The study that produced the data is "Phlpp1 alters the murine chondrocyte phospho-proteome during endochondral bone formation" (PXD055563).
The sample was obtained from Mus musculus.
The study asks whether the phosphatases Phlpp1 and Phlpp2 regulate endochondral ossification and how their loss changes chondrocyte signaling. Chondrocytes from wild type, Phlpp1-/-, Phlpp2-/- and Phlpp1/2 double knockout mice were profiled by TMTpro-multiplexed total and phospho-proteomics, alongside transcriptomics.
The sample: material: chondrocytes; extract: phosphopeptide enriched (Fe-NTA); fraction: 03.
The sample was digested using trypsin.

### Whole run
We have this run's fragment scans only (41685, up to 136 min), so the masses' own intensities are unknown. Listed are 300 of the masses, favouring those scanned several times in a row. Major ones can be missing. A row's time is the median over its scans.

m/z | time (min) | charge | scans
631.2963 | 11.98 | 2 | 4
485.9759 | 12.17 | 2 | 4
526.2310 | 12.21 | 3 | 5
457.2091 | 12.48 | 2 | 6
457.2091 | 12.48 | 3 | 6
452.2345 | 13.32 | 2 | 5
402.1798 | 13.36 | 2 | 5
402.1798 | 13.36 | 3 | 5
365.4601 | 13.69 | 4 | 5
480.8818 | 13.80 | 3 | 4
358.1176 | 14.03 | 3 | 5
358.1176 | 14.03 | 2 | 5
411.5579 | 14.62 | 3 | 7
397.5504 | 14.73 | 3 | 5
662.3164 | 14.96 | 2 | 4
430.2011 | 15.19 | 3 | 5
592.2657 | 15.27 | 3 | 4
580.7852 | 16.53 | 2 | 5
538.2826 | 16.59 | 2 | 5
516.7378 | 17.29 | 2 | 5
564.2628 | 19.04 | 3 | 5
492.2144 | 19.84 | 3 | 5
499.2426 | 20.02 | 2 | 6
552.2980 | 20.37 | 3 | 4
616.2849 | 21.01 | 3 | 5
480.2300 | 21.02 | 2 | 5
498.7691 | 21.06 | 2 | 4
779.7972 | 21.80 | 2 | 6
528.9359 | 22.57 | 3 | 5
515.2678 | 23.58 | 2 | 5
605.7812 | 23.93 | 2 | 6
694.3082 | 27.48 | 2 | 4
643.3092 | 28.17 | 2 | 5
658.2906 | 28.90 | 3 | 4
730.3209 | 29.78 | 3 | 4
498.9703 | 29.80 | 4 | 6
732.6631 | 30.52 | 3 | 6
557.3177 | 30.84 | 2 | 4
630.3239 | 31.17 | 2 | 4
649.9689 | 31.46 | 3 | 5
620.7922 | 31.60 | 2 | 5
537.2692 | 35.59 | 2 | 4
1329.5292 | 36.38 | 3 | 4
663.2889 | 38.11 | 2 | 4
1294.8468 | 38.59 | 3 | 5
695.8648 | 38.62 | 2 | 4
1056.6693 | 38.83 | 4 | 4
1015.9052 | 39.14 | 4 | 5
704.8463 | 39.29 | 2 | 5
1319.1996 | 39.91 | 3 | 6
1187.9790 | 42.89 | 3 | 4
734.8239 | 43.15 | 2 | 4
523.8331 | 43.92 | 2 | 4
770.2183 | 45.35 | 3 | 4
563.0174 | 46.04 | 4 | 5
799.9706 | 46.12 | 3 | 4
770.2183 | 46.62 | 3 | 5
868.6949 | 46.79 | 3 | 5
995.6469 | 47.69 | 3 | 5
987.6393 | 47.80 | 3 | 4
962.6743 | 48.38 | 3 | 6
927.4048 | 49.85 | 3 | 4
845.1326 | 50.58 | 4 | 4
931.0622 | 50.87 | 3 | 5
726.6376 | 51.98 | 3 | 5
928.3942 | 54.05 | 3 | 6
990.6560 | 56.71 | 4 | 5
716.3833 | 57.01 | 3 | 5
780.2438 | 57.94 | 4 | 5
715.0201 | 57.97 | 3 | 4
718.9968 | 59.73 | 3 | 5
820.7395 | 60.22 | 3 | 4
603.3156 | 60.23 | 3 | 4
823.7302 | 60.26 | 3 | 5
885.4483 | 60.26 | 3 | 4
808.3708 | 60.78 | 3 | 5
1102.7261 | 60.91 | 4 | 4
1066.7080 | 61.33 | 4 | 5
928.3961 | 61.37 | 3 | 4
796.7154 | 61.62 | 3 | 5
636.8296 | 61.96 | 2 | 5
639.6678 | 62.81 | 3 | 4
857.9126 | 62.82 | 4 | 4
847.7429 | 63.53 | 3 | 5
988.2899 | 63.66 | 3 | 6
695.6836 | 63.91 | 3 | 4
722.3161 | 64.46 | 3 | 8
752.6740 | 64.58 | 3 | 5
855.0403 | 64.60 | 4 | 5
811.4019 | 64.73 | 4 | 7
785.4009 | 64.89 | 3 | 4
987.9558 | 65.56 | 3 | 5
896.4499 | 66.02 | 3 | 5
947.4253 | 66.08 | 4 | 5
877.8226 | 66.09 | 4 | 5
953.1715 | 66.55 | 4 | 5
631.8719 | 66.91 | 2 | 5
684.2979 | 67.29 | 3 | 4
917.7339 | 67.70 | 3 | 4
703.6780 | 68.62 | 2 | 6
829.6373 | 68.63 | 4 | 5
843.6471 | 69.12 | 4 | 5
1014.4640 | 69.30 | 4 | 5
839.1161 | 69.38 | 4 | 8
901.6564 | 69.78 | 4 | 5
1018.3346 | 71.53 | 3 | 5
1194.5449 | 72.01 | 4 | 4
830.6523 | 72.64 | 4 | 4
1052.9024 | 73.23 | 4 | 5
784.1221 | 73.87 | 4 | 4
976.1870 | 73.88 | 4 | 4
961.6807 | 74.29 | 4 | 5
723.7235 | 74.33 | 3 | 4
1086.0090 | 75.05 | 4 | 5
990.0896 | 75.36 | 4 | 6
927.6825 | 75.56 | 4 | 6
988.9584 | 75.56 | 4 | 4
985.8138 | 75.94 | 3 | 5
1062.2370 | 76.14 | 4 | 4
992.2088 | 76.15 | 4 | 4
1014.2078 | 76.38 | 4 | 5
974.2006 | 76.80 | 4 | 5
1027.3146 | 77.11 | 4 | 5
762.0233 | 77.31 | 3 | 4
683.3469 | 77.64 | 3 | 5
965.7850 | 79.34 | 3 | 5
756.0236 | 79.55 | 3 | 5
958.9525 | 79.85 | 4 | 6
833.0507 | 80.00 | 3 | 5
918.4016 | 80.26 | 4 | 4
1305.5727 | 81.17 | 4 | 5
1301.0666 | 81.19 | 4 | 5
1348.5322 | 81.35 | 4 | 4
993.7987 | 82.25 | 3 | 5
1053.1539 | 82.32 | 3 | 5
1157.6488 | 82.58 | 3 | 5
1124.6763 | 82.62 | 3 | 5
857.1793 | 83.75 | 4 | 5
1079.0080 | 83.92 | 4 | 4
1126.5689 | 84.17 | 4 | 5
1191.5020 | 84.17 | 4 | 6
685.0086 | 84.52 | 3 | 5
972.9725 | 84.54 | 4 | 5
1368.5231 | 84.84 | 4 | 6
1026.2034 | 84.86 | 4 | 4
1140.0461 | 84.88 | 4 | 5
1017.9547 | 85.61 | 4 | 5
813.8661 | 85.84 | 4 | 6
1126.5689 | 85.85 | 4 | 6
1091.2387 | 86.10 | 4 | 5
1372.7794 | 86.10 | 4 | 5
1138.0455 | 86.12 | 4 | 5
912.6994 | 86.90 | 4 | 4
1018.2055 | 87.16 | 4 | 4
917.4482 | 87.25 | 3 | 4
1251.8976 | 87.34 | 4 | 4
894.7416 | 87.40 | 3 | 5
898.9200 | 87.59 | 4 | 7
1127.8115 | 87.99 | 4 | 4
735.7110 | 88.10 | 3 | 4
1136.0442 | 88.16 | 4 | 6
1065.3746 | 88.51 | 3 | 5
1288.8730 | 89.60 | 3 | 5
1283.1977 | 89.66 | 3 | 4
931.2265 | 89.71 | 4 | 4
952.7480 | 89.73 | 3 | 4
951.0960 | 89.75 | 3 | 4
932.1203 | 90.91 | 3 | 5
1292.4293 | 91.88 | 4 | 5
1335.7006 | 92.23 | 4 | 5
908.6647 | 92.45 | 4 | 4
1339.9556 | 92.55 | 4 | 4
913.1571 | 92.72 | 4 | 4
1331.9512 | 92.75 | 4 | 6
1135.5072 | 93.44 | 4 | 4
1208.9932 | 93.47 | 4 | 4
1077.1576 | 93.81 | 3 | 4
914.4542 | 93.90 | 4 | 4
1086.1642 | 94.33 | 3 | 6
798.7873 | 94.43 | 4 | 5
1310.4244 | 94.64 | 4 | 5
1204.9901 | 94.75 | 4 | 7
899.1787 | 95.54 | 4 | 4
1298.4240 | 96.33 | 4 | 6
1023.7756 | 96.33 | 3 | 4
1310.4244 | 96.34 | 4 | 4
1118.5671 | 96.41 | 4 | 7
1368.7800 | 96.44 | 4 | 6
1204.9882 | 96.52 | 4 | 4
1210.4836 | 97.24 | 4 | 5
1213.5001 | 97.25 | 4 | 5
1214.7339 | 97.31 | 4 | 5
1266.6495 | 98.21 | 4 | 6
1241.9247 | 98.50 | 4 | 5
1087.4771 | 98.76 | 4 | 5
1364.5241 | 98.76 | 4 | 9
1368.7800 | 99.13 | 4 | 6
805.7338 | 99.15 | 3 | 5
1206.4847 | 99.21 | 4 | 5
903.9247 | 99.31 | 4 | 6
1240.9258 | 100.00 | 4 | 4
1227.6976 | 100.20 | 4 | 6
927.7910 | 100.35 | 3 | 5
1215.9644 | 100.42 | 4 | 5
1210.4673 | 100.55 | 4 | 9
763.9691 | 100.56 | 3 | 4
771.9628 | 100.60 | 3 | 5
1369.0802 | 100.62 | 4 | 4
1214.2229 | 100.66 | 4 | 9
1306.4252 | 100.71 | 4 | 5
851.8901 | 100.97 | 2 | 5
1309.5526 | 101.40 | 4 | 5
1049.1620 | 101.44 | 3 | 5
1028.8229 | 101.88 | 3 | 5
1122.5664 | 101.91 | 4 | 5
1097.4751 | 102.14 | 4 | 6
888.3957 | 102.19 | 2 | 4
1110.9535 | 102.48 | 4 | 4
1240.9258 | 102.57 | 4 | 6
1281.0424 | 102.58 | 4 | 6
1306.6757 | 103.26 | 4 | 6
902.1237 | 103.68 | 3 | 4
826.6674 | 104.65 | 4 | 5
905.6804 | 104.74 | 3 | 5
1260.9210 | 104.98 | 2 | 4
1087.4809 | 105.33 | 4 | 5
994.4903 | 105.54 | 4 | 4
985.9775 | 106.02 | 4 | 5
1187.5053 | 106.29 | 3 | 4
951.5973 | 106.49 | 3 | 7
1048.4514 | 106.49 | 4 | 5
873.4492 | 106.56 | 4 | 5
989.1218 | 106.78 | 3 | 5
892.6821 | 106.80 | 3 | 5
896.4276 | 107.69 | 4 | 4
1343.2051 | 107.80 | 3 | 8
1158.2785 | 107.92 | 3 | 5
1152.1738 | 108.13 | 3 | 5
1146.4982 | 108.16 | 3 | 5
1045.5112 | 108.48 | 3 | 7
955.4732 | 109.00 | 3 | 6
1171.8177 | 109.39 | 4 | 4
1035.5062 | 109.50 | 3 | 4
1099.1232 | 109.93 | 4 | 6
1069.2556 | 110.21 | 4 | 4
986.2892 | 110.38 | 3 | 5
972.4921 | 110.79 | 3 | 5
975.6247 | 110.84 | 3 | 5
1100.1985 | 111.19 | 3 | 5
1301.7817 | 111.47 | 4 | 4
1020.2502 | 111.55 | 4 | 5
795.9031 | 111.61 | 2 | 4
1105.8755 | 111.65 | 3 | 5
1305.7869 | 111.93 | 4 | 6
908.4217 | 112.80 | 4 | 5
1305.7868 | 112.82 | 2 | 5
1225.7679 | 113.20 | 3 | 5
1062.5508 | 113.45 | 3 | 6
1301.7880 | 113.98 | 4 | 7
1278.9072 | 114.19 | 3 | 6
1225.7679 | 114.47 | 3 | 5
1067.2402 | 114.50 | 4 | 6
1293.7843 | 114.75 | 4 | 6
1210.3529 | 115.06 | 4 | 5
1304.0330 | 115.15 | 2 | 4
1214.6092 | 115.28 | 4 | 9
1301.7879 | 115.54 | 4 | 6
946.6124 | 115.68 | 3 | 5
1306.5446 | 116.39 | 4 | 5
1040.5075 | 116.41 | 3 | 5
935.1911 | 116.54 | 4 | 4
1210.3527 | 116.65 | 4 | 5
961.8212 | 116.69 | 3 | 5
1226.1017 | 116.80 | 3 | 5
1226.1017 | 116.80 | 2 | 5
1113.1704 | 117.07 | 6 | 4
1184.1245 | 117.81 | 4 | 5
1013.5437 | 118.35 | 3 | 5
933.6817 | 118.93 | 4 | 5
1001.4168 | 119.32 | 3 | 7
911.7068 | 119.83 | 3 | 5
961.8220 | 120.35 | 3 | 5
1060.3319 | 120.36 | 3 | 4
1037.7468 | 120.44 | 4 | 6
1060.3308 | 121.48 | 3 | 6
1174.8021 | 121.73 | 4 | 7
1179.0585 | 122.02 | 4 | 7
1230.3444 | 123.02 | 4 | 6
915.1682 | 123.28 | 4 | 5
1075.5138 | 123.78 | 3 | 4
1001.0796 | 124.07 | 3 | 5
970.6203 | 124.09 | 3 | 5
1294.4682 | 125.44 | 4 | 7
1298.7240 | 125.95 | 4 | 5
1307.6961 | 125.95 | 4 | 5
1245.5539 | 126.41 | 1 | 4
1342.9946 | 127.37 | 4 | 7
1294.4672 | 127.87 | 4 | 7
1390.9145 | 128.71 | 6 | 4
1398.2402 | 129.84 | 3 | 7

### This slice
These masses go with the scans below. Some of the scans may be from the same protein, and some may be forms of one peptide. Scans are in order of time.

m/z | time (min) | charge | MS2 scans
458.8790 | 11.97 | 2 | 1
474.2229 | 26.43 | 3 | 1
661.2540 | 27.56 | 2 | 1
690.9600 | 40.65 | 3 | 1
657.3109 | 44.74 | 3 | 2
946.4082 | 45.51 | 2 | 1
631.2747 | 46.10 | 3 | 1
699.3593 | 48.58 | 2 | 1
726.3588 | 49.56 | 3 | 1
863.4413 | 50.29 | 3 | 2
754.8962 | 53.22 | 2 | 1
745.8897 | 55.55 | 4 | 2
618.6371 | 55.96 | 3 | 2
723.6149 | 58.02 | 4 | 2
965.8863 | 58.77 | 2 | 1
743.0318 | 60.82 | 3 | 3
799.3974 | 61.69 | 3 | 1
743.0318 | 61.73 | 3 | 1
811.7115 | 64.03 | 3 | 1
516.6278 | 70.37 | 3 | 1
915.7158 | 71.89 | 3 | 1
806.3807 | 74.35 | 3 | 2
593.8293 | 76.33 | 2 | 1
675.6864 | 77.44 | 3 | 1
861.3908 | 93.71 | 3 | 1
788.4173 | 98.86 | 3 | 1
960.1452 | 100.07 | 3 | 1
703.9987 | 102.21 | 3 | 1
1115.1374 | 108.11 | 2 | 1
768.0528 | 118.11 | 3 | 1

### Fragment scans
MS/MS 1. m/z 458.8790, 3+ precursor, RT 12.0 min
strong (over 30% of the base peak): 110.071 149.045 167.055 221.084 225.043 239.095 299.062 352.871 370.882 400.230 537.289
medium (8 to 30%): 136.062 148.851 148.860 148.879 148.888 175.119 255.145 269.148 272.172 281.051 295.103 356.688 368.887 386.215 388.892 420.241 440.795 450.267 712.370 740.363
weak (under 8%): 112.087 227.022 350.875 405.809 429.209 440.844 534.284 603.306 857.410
Peptide: [TMTpro]-DNS[Phospho]HHGAPR
ID confidence: 99%
Not ruled out: none in contention
Source protein: Seipin (Bscl2, Q9Z2E9)
Annotation: {"110.071": "imm H", "112.087": "imm R-17", "175.119": "y1", "255.145": "y2-17", "269.148": "y5^2", "272.172": "y2", "400.230": "y4", "420.241": "b1", "429.209": "y8-98^2", "534.284": "b2", "537.289": "y5", "603.306": "b3-98", "740.363": "b4-98", "857.410": "y8-98"}

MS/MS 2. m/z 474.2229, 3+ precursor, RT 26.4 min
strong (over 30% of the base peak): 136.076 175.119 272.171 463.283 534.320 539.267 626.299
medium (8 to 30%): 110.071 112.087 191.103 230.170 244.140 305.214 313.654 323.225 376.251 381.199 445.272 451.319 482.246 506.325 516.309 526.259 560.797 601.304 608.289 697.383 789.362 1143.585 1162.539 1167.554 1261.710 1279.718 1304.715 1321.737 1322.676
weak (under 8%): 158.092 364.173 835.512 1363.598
Peptide: [TMTpro]-ASAYSGTHS[Phospho]R
ID confidence: 99%
Not ruled out: none in contention
Source protein: Hypoxia-inducible factor 1-alpha (Hif1a, Q61221)
Annotation: {"110.071": "imm H", "112.087": "imm R-17", "136.076": "imm Y", "158.092": "y1-17", "175.119": "y1", "191.103": "y3-98^2", "244.140": "y2-98", "305.214": "intact tag", "313.654": "y6-98^2", "376.251": "b1", "381.199": "y3-98", "445.272": "b2-18", "463.283": "b2", "482.246": "y4-98", "506.325": "a3", "516.309": "b3-18", "534.320": "b3", "539.267": "y5-98", "626.299": "y6-98", "697.383": "b4", "789.362": "y7-98"}

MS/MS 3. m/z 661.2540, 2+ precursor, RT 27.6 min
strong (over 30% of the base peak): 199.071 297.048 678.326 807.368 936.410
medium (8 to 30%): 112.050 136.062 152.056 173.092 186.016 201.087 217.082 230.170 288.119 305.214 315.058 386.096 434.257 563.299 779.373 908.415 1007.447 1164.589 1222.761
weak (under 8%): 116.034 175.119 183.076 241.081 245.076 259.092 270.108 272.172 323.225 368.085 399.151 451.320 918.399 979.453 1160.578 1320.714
Peptide: [TMTpro]-EEDEEAES[Phospho]
ID confidence: 99%
Not ruled out: none in contention
Source protein: Nuclear ubiquitous casein and cyclin-dependent kinase substrate 1 (Nucks1, Q80XU3)
Annotation: {"173.092": "int(EA-28)", "183.076": "int(EA-18)", "186.016": "y1", "201.087": "int(EA)", "217.082": "y2-98", "241.081": "int(EE-18)", "245.076": "int(ED)", "259.092": "int(EE)", "288.119": "y3-98", "297.048": "y2-18", "305.214": "intact tag", "315.058": "y2", "368.085": "y3-18", "386.096": "y3", "434.257": "b1", "563.299": "b2", "678.326": "b3", "779.373": "a4", "807.368": "b4", "908.415": "a5", "918.399": "b5-18", "936.410": "b5", "979.453": "a6", "1007.447": "b6"}

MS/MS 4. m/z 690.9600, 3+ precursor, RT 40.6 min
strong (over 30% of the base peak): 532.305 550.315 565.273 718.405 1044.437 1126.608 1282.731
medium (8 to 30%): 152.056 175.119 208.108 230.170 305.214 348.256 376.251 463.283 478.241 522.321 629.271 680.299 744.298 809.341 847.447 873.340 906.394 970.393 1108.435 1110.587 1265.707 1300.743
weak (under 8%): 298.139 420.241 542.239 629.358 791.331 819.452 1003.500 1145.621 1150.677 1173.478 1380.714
Peptide: [TMTpro]-ASSPAESS[Phospho]PEDSGYM[Oxidation]R
ID confidence: 75%
Not ruled out: [TMTpro]-ASSPAES[Phospho]SPEDSGYM[Oxidation]R - 20%
Too few site-determining ions to place the modification firmly.
Source protein: Insulin receptor substrate 2 (Irs2, P81122)
Annotation, assuming the first: {"175.119": "y1", "298.139": "int(PAE)", "305.214": "intact tag", "348.256": "a1", "376.251": "b1", "463.283": "b2", "478.241": "y4-64", "522.321": "a3", "532.305": "b3-18", "542.239": "y4", "550.315": "b3", "565.273": "y5-64", "629.271": "y5", "629.358": "b4-18", "680.299": "y6-64", "718.405": "b5", "744.298": "y6", "809.341": "y7-64", "819.452": "a6", "847.447": "b6", "873.340": "y7", "906.394": "y8-64", "970.393": "y8", "1003.500": "b8-98"}

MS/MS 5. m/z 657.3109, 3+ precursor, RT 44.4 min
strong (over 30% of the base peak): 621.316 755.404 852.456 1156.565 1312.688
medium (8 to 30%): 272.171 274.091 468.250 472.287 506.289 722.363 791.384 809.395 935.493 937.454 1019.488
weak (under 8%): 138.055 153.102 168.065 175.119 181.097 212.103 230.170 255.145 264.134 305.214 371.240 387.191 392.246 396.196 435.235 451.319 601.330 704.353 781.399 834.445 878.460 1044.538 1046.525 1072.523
Peptide: [TMTpro]-SNDTSQT[Phospho]PPGETVPR
ID confidence: 99%
Not ruled out: none in contention
Source protein: Calpastatin (Cast, P51125)
Annotation: {"175.119": "y1", "255.145": "y2-17", "272.171": "y2", "305.214": "intact tag", "371.240": "y3", "392.246": "b1", "468.250": "y9-98^2", "472.287": "y4", "506.289": "b2", "601.330": "y5", "621.316": "b3", "704.353": "b4-18", "722.363": "b4", "755.404": "y7", "781.399": "a5", "791.384": "b5-18", "809.395": "b5", "834.445": "y8-18", "852.456": "y8", "935.493": "y9-98", "937.454": "b6"}

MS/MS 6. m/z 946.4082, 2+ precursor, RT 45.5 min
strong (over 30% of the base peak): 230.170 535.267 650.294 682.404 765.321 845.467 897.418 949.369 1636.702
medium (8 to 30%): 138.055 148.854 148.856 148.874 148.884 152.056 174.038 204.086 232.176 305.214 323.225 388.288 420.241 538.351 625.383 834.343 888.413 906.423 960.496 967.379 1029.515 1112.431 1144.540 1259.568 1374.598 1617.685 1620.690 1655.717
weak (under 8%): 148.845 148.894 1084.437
Peptide: [TMTpro]-DDDDS[Phospho]DYGSSK[TMTpro]
ID confidence: 99%
Not ruled out: none in contention
Source protein: Nuclear ubiquitous casein and cyclin-dependent kinase substrate 1 (Nucks1, Q80XU3)
Annotation: {"305.214": "intact tag", "420.241": "b1", "535.267": "b2", "538.351": "y2", "625.383": "y3", "650.294": "b3", "682.404": "y4", "765.321": "b4", "834.343": "b5-98", "845.467": "y5", "897.418": "precursor-98^2", "949.369": "b6-98", "960.496": "y6", "1029.515": "y7-98", "1112.431": "b7-98", "1144.540": "y8-98", "1259.568": "y9-98", "1374.598": "y10-98"}

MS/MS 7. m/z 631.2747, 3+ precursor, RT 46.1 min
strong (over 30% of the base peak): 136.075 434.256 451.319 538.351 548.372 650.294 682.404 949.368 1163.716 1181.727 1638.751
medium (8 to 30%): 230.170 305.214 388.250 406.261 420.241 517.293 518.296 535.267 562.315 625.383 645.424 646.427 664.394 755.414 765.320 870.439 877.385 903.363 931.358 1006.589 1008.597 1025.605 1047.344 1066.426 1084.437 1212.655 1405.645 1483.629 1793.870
Same neutral mass as scan 6, in a different charge state. Shared peaks include that scan's b1, b2, b3, b4, y2, y3 and y4.
Peptide: [TMTpro]-DDDDS[Phospho]DYGSSK[TMTpro]
ID confidence: 99%
Not ruled out: none in contention
Source protein: Nuclear ubiquitous casein and cyclin-dependent kinase substrate 1 (Nucks1, Q80XU3)
Annotation: {"136.075": "imm Y", "305.214": "intact tag", "420.241": "b1", "451.319": "y1", "535.267": "b2", "538.351": "y2", "625.383": "y3", "650.294": "b3", "664.394": "y4-18", "682.404": "y4", "765.320": "b4", "949.368": "b6-98", "1047.344": "b6"}

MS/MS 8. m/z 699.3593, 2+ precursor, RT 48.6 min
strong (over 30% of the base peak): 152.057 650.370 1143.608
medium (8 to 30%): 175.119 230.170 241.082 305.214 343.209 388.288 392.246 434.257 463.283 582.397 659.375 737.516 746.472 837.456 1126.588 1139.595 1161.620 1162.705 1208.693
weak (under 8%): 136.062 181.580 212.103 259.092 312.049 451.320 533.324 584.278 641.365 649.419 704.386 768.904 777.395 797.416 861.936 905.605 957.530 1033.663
Peptide: [TMTpro]-SAPGSALS[Phospho]PAR
ID confidence: 95%
Not ruled out: none in contention
Source protein: M-phase inducer phosphatase 2 (Cdc25b, P30306)
Annotation: {"175.119": "y1", "305.214": "intact tag", "343.209": "y3", "392.246": "b1", "463.283": "b2", "650.370": "precursor-98^2", "704.386": "b5", "837.456": "y9-98", "957.530": "b8-98"}

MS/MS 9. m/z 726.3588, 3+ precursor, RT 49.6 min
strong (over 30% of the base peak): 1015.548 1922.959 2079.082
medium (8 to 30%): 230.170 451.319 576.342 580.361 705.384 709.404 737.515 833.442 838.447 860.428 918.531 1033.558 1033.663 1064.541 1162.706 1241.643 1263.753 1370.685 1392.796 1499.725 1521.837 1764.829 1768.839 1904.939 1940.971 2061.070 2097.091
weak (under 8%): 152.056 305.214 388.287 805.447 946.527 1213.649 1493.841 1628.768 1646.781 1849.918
Peptide: [TMTpro]-RDEQLS[Phospho]PEEEEK[TMTpro]
ID confidence: 99%
Not ruled out: none in contention
Source protein: Fos-related antigen 2 (Fosl2, P47930)
Annotation: {"305.214": "intact tag", "451.319": "y1", "576.342": "b2", "580.361": "y2", "705.384": "b3", "709.404": "y3", "805.447": "a4", "833.442": "b4", "838.447": "y4", "918.531": "a5", "946.527": "b5", "1015.548": "b6-98", "1064.541": "y6", "1241.643": "b8-98", "1370.685": "b9-98", "1499.725": "b10-98", "1628.768": "b11-98"}

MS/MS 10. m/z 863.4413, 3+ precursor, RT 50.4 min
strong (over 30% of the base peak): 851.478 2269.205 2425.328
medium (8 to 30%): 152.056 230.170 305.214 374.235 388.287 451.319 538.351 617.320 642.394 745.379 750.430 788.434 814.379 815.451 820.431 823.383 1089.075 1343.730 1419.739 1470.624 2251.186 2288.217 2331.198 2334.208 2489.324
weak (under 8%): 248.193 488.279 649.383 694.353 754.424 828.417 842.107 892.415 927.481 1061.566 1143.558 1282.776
Peptide: [TMTpro]-S[Phospho]NEQM[Oxidation]VSEK[TMTpro]PSESK[TMTpro]
ID confidence: 99%
Not ruled out: none in contention
Source protein: Calpastatin (Cast, P51125)
Annotation: {"305.214": "intact tag", "451.319": "y1", "488.279": "b2-98", "538.351": "y2", "617.320": "b3-98", "642.394": "y6^2", "649.383": "y3-18", "745.379": "b4-98", "750.430": "y8^2", "754.424": "y4", "820.431": "b9-98^2", "842.107": "precursor-64^3", "851.478": "y5", "892.415": "b5-98"}

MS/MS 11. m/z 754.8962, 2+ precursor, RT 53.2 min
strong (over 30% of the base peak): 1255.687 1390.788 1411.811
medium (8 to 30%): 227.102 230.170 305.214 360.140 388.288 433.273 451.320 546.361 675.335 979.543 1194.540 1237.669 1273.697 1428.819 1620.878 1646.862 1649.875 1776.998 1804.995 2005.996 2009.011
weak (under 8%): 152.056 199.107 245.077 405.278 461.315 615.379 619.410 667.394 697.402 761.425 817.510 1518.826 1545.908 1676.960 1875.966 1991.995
Peptide: [TMTpro]-QLS[Phospho]ESEK[TMTpro]
ID confidence: 90%
Not ruled out: none in contention
Source protein: ATPase family, AAA domain containing 2B (Atad2b, E9Q166)
Annotation: {"305.214": "intact tag", "405.278": "a1", "433.273": "b1", "451.320": "y1", "546.361": "b2", "615.379": "b3-98", "667.394": "y3"}

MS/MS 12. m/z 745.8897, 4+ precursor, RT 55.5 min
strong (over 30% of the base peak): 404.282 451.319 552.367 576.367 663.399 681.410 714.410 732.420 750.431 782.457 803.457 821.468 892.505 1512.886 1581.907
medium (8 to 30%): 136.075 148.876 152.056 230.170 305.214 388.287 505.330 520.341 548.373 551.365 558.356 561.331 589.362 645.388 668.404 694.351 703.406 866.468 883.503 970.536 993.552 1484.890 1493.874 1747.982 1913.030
Peptide: [TMTpro]-VTASSAATSK[TMTpro]S[Phospho]PSM[Oxidation]STTETK[TMTpro]
ID confidence: 60%
Not ruled out: [TMTpro]-VTASSAATSK[TMTpro]SPS[Phospho]M[Oxidation]STTETK[TMTpro] - 30%; [TMTpro]-VTASSAATS[Phospho]K[TMTpro]SPSM[Oxidation]STTETK[TMTpro] - 5%
Too few site-determining ions to place the modification firmly.
Source protein: Calpastatin (Cast, P51125)
Annotation, assuming the first: {"305.214": "intact tag", "404.282": "b1", "451.319": "y1", "505.330": "b2", "520.341": "int(SK[TMTpro])", "548.373": "a3", "552.367": "y2", "558.356": "b3-18", "576.367": "b3", "645.388": "b4-18", "663.399": "b4", "681.410": "y3", "732.420": "b5-18", "750.431": "b5", "782.457": "y4", "803.457": "b6-18", "821.468": "b6", "883.503": "y5", "892.505": "b7", "970.536": "y6", "993.552": "b8", "1484.890": "a10", "1512.886": "b10", "1581.907": "b11-98", "1913.030": "b14-98"}

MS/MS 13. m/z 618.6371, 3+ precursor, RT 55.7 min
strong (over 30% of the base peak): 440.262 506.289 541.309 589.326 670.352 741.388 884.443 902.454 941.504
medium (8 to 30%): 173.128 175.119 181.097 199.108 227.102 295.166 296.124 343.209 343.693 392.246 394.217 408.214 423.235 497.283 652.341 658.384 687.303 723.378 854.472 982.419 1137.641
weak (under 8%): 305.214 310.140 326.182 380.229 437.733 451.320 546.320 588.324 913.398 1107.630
Peptide: [TMTpro]-SNT[Phospho]PESIAETPPAR
ID confidence: 99%
Not ruled out: none in contention
Source protein: Insulin receptor substrate 2 (Irs2, P81122)
Annotation: {"175.119": "y1", "181.097": "int(TP-18)", "199.108": "int(TP)", "227.102": "int(PE)", "305.214": "intact tag", "326.182": "y3-17", "343.209": "y3", "392.246": "b1", "423.235": "y4-17", "440.262": "y4", "506.289": "b2", "541.309": "y5", "589.326": "b3-98", "652.341": "y6-18", "670.352": "y6", "687.303": "b3", "723.378": "y7-18", "741.388": "y7", "854.472": "y8", "902.454": "b6-98", "913.398": "b5", "941.504": "y9", "982.419": "b6-18"}

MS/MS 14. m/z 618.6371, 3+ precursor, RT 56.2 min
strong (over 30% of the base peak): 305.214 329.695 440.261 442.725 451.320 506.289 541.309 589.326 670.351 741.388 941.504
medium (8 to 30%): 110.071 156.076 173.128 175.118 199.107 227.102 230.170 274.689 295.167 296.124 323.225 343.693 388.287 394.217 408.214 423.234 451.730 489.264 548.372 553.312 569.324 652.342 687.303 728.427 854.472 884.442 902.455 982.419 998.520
Same precursor as scan 13. Shared peaks include that scan's b3, y1, y4, y5, y6, y7, y8 and y9.
Peptide: [TMTpro]-SNT[Phospho]PESIAETPPAR
ID confidence: 98%
Not ruled out: none in contention
Source protein: Insulin receptor substrate 2 (Irs2, P81122)
Annotation: {"175.118": "y1", "199.107": "int(TP)", "227.102": "int(PE)", "305.214": "intact tag", "423.234": "y4-17", "440.261": "y4", "489.264": "b2-17", "506.289": "b2", "541.309": "y5", "589.326": "b3-98", "652.342": "y6-18", "670.351": "y6", "687.303": "b3", "741.388": "y7", "854.472": "y8", "902.455": "b6-98", "941.504": "y9", "982.419": "b6-18"}

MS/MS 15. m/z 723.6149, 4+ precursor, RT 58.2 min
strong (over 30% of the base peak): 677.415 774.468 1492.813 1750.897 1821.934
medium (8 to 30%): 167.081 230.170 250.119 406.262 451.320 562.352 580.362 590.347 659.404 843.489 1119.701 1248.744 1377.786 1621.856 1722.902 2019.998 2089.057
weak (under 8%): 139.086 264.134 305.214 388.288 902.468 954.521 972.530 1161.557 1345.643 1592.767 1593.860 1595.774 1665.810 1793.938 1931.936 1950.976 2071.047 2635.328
Peptide: [TMTpro]-TPSPK[TMTpro]EEDEEAES[Phospho]PPEK[TMTpro]
ID confidence: 99%
Not ruled out: none in contention
Source protein: Nuclear ubiquitous casein and cyclin-dependent kinase substrate 1 (Nucks1, Q80XU3)
Annotation: {"305.214": "intact tag", "406.262": "b1", "451.320": "y1", "562.352": "a3", "580.362": "y2", "590.347": "b3", "659.404": "y3-18", "677.415": "y3", "774.468": "y4", "843.489": "y5-98", "902.468": "b11-18^2", "972.530": "y6-98", "1119.701": "b5", "1248.744": "b6", "1377.786": "b7", "1492.813": "b8", "1593.860": "a9", "1621.856": "b9", "1722.902": "a10", "1750.897": "b10", "1793.938": "a11", "1821.934": "b11", "1950.976": "b12", "2019.998": "b13-98"}

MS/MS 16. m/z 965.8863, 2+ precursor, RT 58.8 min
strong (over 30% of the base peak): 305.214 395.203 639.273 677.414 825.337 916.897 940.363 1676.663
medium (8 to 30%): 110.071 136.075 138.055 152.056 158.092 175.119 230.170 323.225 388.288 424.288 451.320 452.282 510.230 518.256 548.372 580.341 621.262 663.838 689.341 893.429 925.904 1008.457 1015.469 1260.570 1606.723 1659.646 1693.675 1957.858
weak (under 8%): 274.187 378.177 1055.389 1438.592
Peptide: [TMTpro]-FQES[Phospho]DDADEDYGR
ID confidence: 99%
Not ruled out: none in contention
Source protein: Nuclear ubiquitous casein and cyclin-dependent kinase substrate 1 (Nucks1, Q80XU3)
Annotation: {"136.075": "imm Y", "158.092": "y1-17", "175.119": "y1", "305.214": "intact tag", "378.177": "y3-17", "395.203": "y3", "424.288": "a1", "452.282": "b1", "510.230": "y4", "580.341": "b2", "621.262": "y5-18", "639.273": "y5", "825.337": "y7", "893.429": "b5-98", "916.897": "precursor-98^2", "940.363": "y8", "1008.457": "b6-98", "1055.389": "y9", "1438.592": "b10-98"}

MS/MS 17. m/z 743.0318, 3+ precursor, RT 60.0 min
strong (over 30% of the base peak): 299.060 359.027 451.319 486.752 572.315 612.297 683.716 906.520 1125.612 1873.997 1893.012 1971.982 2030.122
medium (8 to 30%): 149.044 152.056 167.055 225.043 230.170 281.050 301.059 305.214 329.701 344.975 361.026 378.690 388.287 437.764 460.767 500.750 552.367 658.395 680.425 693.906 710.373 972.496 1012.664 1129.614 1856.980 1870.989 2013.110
Peptide: [TMTpro]-QRS[Phospho]PFPGS[Phospho]PEQTK[TMTpro]
ID confidence: 99%
Not ruled out: none in contention
Source protein: tRNA (guanine-N(7)-)-methyltransferase non-catalytic subunit WDR4 (Wdr4, Q9EP82)
Annotation: {"305.214": "intact tag", "329.701": "b3-98^2", "378.690": "b3^2", "451.319": "y1", "500.750": "b5^2", "552.367": "y2", "612.297": "b8-98^2", "658.395": "b3-98", "680.425": "y3", "710.373": "precursor-98^3", "906.520": "y5", "1129.614": "y8-98"}

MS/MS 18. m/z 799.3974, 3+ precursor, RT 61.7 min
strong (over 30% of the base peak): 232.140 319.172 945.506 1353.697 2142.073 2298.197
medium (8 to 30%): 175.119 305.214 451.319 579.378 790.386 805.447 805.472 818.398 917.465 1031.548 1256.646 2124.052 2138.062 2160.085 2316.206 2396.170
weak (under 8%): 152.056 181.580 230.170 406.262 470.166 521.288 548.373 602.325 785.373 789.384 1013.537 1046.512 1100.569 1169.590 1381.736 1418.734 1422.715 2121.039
Peptide: [TMTpro]-SEQRAS[Phospho]PPLEVSEEQVAR
ID confidence: 99%
Not ruled out: none in contention
Source protein: Ubiquitin-associated domain-containing protein 2 (Ubac2, Q8R1K1)
Annotation: {"175.119": "y1", "305.214": "intact tag", "521.288": "b2", "602.325": "y5", "805.447": "b4", "818.398": "y7", "917.465": "y8", "945.506": "b6-98", "1046.512": "y9", "1256.646": "y11", "1353.697": "y12", "1381.736": "b10-98", "1422.715": "y13-98", "2396.170": "precursor"}

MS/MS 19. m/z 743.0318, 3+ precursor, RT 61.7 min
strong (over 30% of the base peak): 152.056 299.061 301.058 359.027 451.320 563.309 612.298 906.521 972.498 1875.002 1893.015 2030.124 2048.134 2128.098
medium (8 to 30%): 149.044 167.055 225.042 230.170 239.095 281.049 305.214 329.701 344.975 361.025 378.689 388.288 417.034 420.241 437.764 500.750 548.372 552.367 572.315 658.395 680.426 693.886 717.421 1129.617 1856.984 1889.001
Same precursor as scan 17, but 2 min later. Recurring here: that scan's b3^2, b5^2, y1, y2, y3 and y5.
Peptide: [TMTpro]-QRS[Phospho]PFPGS[Phospho]PEQTK[TMTpro]
ID confidence: 99%
Not ruled out: none in contention
Source protein: tRNA (guanine-N(7)-)-methyltransferase non-catalytic subunit WDR4 (Wdr4, Q9EP82)
Annotation: {"305.214": "intact tag", "329.701": "b3-98^2", "378.689": "b3^2", "451.320": "y1", "500.750": "b5^2", "552.367": "y2", "612.298": "b8-98^2", "658.395": "b3-98", "680.426": "y3", "906.521": "y5", "1129.617": "y8-98"}

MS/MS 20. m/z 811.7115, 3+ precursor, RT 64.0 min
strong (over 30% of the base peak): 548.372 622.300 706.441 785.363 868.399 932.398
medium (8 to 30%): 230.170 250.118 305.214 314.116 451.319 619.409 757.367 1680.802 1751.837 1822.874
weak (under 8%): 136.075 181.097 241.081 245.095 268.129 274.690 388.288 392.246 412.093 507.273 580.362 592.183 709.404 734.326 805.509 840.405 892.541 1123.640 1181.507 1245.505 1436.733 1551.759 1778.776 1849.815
Peptide: [TMTpro]-SDDYM[Oxidation]PM[Oxidation]S[Phospho]PTSVSAPK[TMTpro]
ID confidence: 95%
Not ruled out: none in contention
Source protein: Insulin receptor substrate 2 (Irs2, P81122)
Annotation: {"136.075": "imm Y", "245.095": "int(M[Oxidation]P)", "274.690": "y2^2", "305.214": "intact tag", "392.246": "b1", "412.093": "int(PM[Oxidation]S[Phospho])", "451.319": "y1", "507.273": "b2", "548.372": "y2", "619.409": "y3", "622.300": "b3", "706.441": "y4", "757.367": "a4", "785.363": "b4", "805.509": "y5", "868.399": "b5-64", "892.541": "y6", "932.398": "b5", "1245.505": "b8-98"}

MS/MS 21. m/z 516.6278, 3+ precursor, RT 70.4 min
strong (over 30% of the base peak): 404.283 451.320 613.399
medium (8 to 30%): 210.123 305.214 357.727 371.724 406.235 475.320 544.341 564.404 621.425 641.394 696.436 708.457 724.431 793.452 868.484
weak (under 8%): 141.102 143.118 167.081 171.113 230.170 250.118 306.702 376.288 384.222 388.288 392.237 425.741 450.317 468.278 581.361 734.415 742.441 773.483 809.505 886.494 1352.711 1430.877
Peptide: [TMTpro]-VAS[Phospho]PTSGLK[TMTpro]
ID confidence: 99%
Not ruled out: none in contention
Source protein: Insulin receptor substrate 2 (Irs2, P81122)
Annotation: {"143.118": "int(GL-28)", "171.113": "int(GL)", "305.214": "intact tag", "376.288": "a1", "404.283": "b1", "451.320": "y1", "475.320": "b2", "544.341": "b3-98", "564.404": "y2", "621.425": "y3", "641.394": "b4-98", "708.457": "y4", "742.441": "b5-98", "809.505": "y5", "886.494": "b7-98"}

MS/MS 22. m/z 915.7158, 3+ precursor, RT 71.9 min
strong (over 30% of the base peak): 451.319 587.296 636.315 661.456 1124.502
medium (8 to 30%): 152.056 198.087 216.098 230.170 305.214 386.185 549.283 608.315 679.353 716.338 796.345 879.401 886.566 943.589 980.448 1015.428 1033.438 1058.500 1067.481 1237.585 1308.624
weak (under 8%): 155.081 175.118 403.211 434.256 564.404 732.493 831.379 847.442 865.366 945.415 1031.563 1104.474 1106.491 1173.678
Peptide: [TMTpro]-EDSC[Carbamidomethyl]S[Phospho]GSDAGSALGSTYEPSPMR
ID confidence: 55%
Not ruled out: [TMTpro]-EDSC[Carbamidomethyl]SGS[Phospho]DAGSALGSTYEPSPMR - 30%; [TMTpro]-EDSC[Carbamidomethyl]SGSDAGS[Phospho]ALGSTYEPSPMR - 10%
Too few site-determining ions to place the modification firmly.
Source protein: HEAT repeat-containing protein 6 (Heatr6, Q6P1G0)
Annotation, assuming the first: {"175.118": "y1", "198.087": "int(AGS-18)", "216.098": "int(AGS)", "305.214": "intact tag", "386.185": "y3-17", "403.211": "y3", "434.256": "b1", "549.283": "b2", "587.296": "y5", "608.315": "a3", "636.315": "b3", "716.338": "y6", "796.345": "b4", "865.366": "b5-98", "879.401": "y7", "980.448": "y8", "1067.481": "y9", "1106.491": "y10-18", "1124.502": "y10", "1237.585": "y11", "1308.624": "y12"}

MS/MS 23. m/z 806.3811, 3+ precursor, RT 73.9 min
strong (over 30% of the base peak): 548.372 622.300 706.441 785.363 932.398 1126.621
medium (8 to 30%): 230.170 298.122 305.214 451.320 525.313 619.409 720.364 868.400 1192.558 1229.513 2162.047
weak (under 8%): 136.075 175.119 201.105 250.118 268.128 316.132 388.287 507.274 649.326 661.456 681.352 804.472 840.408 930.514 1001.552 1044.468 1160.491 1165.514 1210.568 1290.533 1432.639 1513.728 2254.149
Compared with scan 20, the neutral mass is about 15.99 Da lighter. Recurring here: scan 20's b2, b3, b4, b5, y1, y2, y3 and y4.
Peptide: [TMTpro]-SDDYM[Oxidation]PMS[Phospho]PTSVSAPK[TMTpro]
ID confidence: 75%
Not ruled out: [TMTpro]-SDDYM[Oxidation]PMSPTS[Phospho]VSAPK[TMTpro] - 15%; [TMTpro]-SDDYM[Oxidation]PMSPT[Phospho]SVSAPK[TMTpro] - 10%
Too few site-determining ions to place the modification firmly.
Source protein: Insulin receptor substrate 2 (Irs2, P81122)
Annotation, assuming the first: {"136.075": "imm Y", "305.214": "intact tag", "451.320": "y1", "507.274": "b2", "548.372": "y2", "619.409": "y3", "622.300": "b3", "706.441": "y4", "785.363": "b4", "868.400": "b5-64", "932.398": "b5", "1160.491": "b7", "1229.513": "b8-98"}

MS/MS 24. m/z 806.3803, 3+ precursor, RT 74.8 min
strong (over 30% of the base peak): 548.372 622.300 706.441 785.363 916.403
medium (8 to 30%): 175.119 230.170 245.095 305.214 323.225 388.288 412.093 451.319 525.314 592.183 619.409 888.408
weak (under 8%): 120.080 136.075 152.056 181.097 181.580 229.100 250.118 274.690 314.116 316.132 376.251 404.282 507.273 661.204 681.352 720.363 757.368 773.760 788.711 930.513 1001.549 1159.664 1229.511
Relative to scan 20, this peptide measures about 15.99 Da lighter. Recurring here: scan 20's b2, b3, b4, y1, y2, y2^2, y3 and y4. Moved by the same mass: scan 20's b5 to 916.403.
Peptide: [TMTpro]-SDDYMPM[Oxidation]S[Phospho]PTSVSAPK[TMTpro]
ID confidence: 70%
Not ruled out: [TMTpro]-SDDYMPM[Oxidation]SPTS[Phospho]VSAPK[TMTpro] - 15%; [TMTpro]-SDDYMPM[Oxidation]SPT[Phospho]SVSAPK[TMTpro] - 10%
Too few site-determining ions to place the modification firmly.
Source protein: Insulin receptor substrate 2 (Irs2, P81122)
Annotation, assuming the first: {"136.075": "imm Y", "229.100": "int(MP)", "245.095": "int(PM[Oxidation])", "274.690": "y2^2", "305.214": "intact tag", "412.093": "int(PM[Oxidation]S[Phospho])", "451.319": "y1", "507.273": "b2", "548.372": "y2", "619.409": "y3", "622.300": "b3", "706.441": "y4", "757.368": "a4", "785.363": "b4", "888.408": "a5", "916.403": "b5", "1159.664": "y9-98", "1229.511": "b8-98"}

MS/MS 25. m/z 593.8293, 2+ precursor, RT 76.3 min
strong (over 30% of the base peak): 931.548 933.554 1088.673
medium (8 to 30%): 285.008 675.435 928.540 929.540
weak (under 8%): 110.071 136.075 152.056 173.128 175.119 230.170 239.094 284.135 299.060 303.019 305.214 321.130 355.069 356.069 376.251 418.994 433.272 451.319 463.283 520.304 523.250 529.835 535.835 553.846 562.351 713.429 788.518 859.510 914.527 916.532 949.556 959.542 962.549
Peptide: [TMTpro]-ASVLLGS[Phospho]R
ID confidence: 90%
Not ruled out: none in contention
Source protein: Nuclear pore complex protein Nup93 (Nup93, Q8BJ71)
Annotation: {"175.119": "y1", "305.214": "intact tag", "376.251": "b1", "463.283": "b2", "562.351": "b3", "675.435": "b4", "713.429": "y7-98", "788.518": "b5"}

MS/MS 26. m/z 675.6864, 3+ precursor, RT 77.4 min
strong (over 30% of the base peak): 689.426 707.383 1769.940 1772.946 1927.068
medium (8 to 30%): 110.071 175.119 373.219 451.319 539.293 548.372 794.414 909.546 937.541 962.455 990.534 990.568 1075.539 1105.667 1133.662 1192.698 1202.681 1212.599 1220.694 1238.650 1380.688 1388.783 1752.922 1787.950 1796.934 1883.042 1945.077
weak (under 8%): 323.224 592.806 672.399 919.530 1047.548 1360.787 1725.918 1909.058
Peptide: [TMTpro]-RIDFTPVSPAPS[Phospho]PTR
ID confidence: 98%
Not ruled out: none in contention
Source protein: PABIR family member 2 (Pabir2, Q6NZE7)
Annotation: {"175.119": "y1", "373.219": "y3", "539.293": "y5-98", "672.399": "b3-17", "689.426": "b3", "707.383": "y7-98", "794.414": "y8-98", "909.546": "a5", "919.530": "b5-18", "937.541": "b5", "990.534": "y10-98", "1105.667": "a7", "1133.662": "b7", "1192.698": "a8", "1202.681": "b8-18", "1220.694": "b8", "1238.650": "y12-98", "1360.787": "a10", "1388.783": "b10"}

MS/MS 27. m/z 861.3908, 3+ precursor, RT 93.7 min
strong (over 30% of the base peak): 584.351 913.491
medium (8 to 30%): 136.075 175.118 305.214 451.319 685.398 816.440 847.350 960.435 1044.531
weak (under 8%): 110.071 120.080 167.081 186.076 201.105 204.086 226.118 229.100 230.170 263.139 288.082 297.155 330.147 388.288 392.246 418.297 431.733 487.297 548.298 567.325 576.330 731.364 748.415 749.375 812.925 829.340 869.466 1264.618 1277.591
Peptide: [TMTpro]-SS[Phospho]SSNLGADDGYMPMTPGAALR
ID confidence: 45%
Not ruled out: [TMTpro]-SSS[Phospho]SNLGADDGYMPMTPGAALR - 45%
Too few site-determining ions to place the modification firmly.
Source protein: Insulin receptor substrate 2 (Irs2, P81122)
Annotation, assuming the first: {"136.075": "imm Y", "175.118": "y1", "201.105": "int(MP-28)", "226.118": "int(PGA)", "229.100": "int(MP)", "288.082": "int(DDG)", "297.155": "int(PGAA)", "305.214": "intact tag", "330.147": "int(PMT)", "392.246": "b1", "487.297": "y5", "548.298": "b3-98", "567.325": "y6-17", "584.351": "y6", "685.398": "y7", "749.375": "b5-98", "816.440": "y8", "829.340": "b5-18", "847.350": "b5", "913.491": "y9", "960.435": "b6", "1044.531": "y10", "1264.618": "y12", "1277.591": "b11-98"}

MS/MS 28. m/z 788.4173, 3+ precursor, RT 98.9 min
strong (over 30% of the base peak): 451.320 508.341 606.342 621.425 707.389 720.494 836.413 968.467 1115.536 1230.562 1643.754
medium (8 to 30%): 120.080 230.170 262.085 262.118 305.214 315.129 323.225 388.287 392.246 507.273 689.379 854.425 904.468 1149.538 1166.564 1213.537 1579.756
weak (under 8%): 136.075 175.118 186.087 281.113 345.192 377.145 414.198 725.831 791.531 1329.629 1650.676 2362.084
Peptide: [TMTpro]-SDVTM[Oxidation]NFDVENAVLGK[TMTpro]
ID confidence: 99%
Not ruled out: none in contention
Source protein: Coagulation factor XIII A chain (F13a1, Q8BH61)
Annotation: {"120.080": "imm F", "186.087": "int(NA)", "262.085": "int(M[Oxidation]N)", "262.118": "int(NF)", "305.214": "intact tag", "315.129": "int(ENA)", "377.145": "int(NFD)", "392.246": "b1", "414.198": "int(VENA)", "451.320": "y1", "507.273": "b2", "508.341": "y2", "606.342": "b3", "621.425": "y3", "689.379": "b4-18", "707.389": "b4", "720.494": "y4", "791.531": "y5", "836.413": "b5-18", "854.425": "b5", "904.468": "b6-64", "968.467": "b6", "1115.536": "b7", "1166.564": "b8-64", "1213.537": "b8-17", "1230.562": "b8", "1329.629": "b9", "1579.756": "b12-64", "1643.754": "b12"}

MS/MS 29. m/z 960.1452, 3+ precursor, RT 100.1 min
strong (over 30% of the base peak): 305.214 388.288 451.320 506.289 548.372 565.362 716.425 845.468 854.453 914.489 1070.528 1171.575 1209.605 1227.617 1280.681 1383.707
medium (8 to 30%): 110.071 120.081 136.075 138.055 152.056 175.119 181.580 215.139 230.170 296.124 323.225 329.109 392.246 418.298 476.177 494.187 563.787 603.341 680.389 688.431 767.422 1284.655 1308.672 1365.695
Peptide: [TMTpro]-SNPLES[Phospho]PDTVGLITSESSDNK[TMTpro]
ID confidence: 99%
Not ruled out: none in contention
Source protein: Histone-lysine N-methyltransferase 2C (Kmt2c, Q8BRH4)
Annotation: {"215.139": "int(IT)", "305.214": "intact tag", "392.246": "b1", "451.320": "y1", "506.289": "b2", "565.362": "y2", "603.341": "b3", "680.389": "y3", "688.431": "a4", "716.425": "b4", "767.422": "y4", "845.468": "b5", "854.453": "y5", "914.489": "b6-98", "1070.528": "y7", "1171.575": "y8", "1227.617": "b9-98", "1284.655": "y9", "1383.707": "b11-98"}

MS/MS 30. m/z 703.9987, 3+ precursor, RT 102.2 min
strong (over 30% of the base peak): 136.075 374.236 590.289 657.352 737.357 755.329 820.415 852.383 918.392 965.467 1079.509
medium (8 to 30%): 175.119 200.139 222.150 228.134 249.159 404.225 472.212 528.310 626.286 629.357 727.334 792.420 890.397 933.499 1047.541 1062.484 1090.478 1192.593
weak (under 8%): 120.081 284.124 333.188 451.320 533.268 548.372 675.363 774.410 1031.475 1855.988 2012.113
Peptide: [TMTpro]-S[Phospho]PGEYINIDFGEAGTR
ID confidence: 99%
Not ruled out: none in contention
Source protein: Insulin receptor substrate 2 (Irs2, P81122)
Annotation: {"120.081": "imm F", "136.075": "imm Y", "175.119": "y1", "200.139": "int(IN-28)", "228.134": "int(IN)", "284.124": "int(PGE)", "333.188": "y3", "404.225": "y4", "472.212": "b1", "528.310": "b3-98", "533.268": "y5", "590.289": "y6", "626.286": "b3", "657.352": "b4-98", "727.334": "a4", "737.357": "y7", "755.329": "b4", "820.415": "b5-98", "852.383": "y8", "890.397": "a5", "918.392": "b5", "933.499": "b6-98", "965.467": "y9", "1031.475": "b6", "1047.541": "b7-98", "1062.484": "y10-17", "1079.509": "y10", "1192.593": "y11"}

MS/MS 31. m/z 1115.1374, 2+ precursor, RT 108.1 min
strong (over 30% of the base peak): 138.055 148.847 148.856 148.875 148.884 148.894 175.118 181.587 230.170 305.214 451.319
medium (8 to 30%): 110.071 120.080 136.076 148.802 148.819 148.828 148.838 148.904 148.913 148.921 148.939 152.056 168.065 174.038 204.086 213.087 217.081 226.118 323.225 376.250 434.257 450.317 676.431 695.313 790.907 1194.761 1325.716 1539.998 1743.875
Peptide: none found

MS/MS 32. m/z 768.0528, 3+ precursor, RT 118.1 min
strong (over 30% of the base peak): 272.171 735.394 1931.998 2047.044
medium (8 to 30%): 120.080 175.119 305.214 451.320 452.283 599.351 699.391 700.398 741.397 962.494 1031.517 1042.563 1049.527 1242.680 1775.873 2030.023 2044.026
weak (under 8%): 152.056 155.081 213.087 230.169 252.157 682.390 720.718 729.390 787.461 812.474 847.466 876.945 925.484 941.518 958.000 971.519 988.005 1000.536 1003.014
Peptide: [TMTpro]-FFTFDSLTELTSRT[Phospho]PR
ID confidence: 85%
Not ruled out: [TMTpro]-FFTFDSLTELTS[Phospho]RTPR - 10%
Too few site-determining ions to place the modification firmly.
Source protein: Torsin-4A (Tor4a, Q8BH02)
Annotation, assuming the first: {"120.080": "imm F", "175.119": "y1", "272.171": "y2", "305.214": "intact tag", "452.283": "b1", "599.351": "b2", "682.390": "b3-18", "699.391": "y6-98", "700.398": "b3", "735.394": "precursor-98^3", "812.474": "y7-98", "847.466": "b4", "876.945": "y15-98^2", "925.484": "b13^2", "941.518": "y8-98", "962.494": "b5", "1031.517": "b6-18", "1042.563": "y9-98", "1049.527": "b6", "1242.680": "y11-98"}

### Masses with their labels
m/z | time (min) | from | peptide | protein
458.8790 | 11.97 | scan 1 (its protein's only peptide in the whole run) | [TMTpro]-DNS[Phospho]HHGAPR | Bscl2 (rests on one peptide)
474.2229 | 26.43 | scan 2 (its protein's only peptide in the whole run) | [TMTpro]-ASAYSGTHS[Phospho]R | Hif1a (rests on one peptide)
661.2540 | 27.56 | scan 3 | [TMTpro]-EEDEEAES[Phospho] | Nucks1
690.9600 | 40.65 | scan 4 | [TMTpro]-ASSPAESS[Phospho]PEDSGYM[Oxidation]R (site uncertain) | Irs2
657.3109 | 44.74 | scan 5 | [TMTpro]-SNDTSQT[Phospho]PPGETVPR | Cast
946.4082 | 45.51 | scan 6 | [TMTpro]-DDDDS[Phospho]DYGSSK[TMTpro] | Nucks1
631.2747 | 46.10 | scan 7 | [TMTpro]-DDDDS[Phospho]DYGSSK[TMTpro] | Nucks1
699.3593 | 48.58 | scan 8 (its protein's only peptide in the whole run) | [TMTpro]-SAPGSALS[Phospho]PAR | Cdc25b (rests on one peptide)
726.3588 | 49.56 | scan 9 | [TMTpro]-RDEQLS[Phospho]PEEEEK[TMTpro] | Fosl2
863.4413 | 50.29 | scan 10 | [TMTpro]-S[Phospho]NEQM[Oxidation]VSEK[TMTpro]PSESK[TMTpro] | Cast
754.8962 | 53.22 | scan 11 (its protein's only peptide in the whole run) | [TMTpro]-QLS[Phospho]ESEK[TMTpro] | Atad2b (rests on one peptide)
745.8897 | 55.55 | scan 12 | [TMTpro]-VTASSAATSK[TMTpro]S[Phospho]PSM[Oxidation]STTETK[TMTpro] (site uncertain) | Cast
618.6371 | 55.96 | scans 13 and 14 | [TMTpro]-SNT[Phospho]PESIAETPPAR | Irs2
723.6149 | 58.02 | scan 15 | [TMTpro]-TPSPK[TMTpro]EEDEEAES[Phospho]PPEK[TMTpro] | Nucks1
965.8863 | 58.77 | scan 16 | [TMTpro]-FQES[Phospho]DDADEDYGR | Nucks1
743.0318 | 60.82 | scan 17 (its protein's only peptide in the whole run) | [TMTpro]-QRS[Phospho]PFPGS[Phospho]PEQTK[TMTpro] | Wdr4 (rests on one peptide)
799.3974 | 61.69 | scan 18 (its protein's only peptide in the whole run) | [TMTpro]-SEQRAS[Phospho]PPLEVSEEQVAR | Ubac2 (rests on one peptide)
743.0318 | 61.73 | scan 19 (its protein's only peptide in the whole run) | [TMTpro]-QRS[Phospho]PFPGS[Phospho]PEQTK[TMTpro] | Wdr4 (rests on one peptide)
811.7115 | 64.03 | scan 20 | [TMTpro]-SDDYM[Oxidation]PM[Oxidation]S[Phospho]PTSVSAPK[TMTpro] | Irs2
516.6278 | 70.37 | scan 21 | [TMTpro]-VAS[Phospho]PTSGLK[TMTpro] | Irs2
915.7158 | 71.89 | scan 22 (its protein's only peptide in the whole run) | [TMTpro]-EDSC[Carbamidomethyl]S[Phospho]GSDAGSALGSTYEPSPMR (site uncertain) | Heatr6 (rests on one peptide)
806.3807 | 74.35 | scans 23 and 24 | [TMTpro]-SDDYM[Oxidation]PMS[Phospho]PTSVSAPK[TMTpro] (site uncertain) | Irs2
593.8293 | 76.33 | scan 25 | [TMTpro]-ASVLLGS[Phospho]R | Nup93
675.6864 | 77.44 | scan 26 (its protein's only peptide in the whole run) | [TMTpro]-RIDFTPVSPAPS[Phospho]PTR | Pabir2 (rests on one peptide)
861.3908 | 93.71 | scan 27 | [TMTpro]-SS[Phospho]SSNLGADDGYMPMTPGAALR (site uncertain) | Irs2
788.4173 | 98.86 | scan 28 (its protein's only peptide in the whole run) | [TMTpro]-SDVTM[Oxidation]NFDVENAVLGK[TMTpro] | F13a1 (rests on one peptide)
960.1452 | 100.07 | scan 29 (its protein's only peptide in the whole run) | [TMTpro]-SNPLES[Phospho]PDTVGLITSESSDNK[TMTpro] | Kmt2c (rests on one peptide)
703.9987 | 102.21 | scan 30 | [TMTpro]-S[Phospho]PGEYINIDFGEAGTR | Irs2
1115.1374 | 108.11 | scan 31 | unassigned | -
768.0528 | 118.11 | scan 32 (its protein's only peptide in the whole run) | [TMTpro]-FFTFDSLTELTSRT[Phospho]PR (site uncertain) | Tor4a (rests on one peptide)

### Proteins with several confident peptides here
- Scans 3, 6, 7, 15 and 16: 4 peptides of Nuclear ubiquitous casein and cyclin-dependent kinase substrate 1 (Nucks1, Q80XU3). These scans cover residues 16-28, 140-150 and 202-218 of its 234 residues.
- Scans 4, 13, 14, 20, 21, 23, 24, 27 and 30: 6 peptides of Insulin receptor substrate 2 (Irs2, P81122). These scans cover residues 515-528, 638-659, 668-683, 721-736, 907-922 and 1087-1095 of its 1321 residues.
- Scans 5, 10 and 12: 3 peptides of Calpastatin (Cast, P51125). These scans cover residues 71-90, 165-178 and 473-487 of its 788 residues.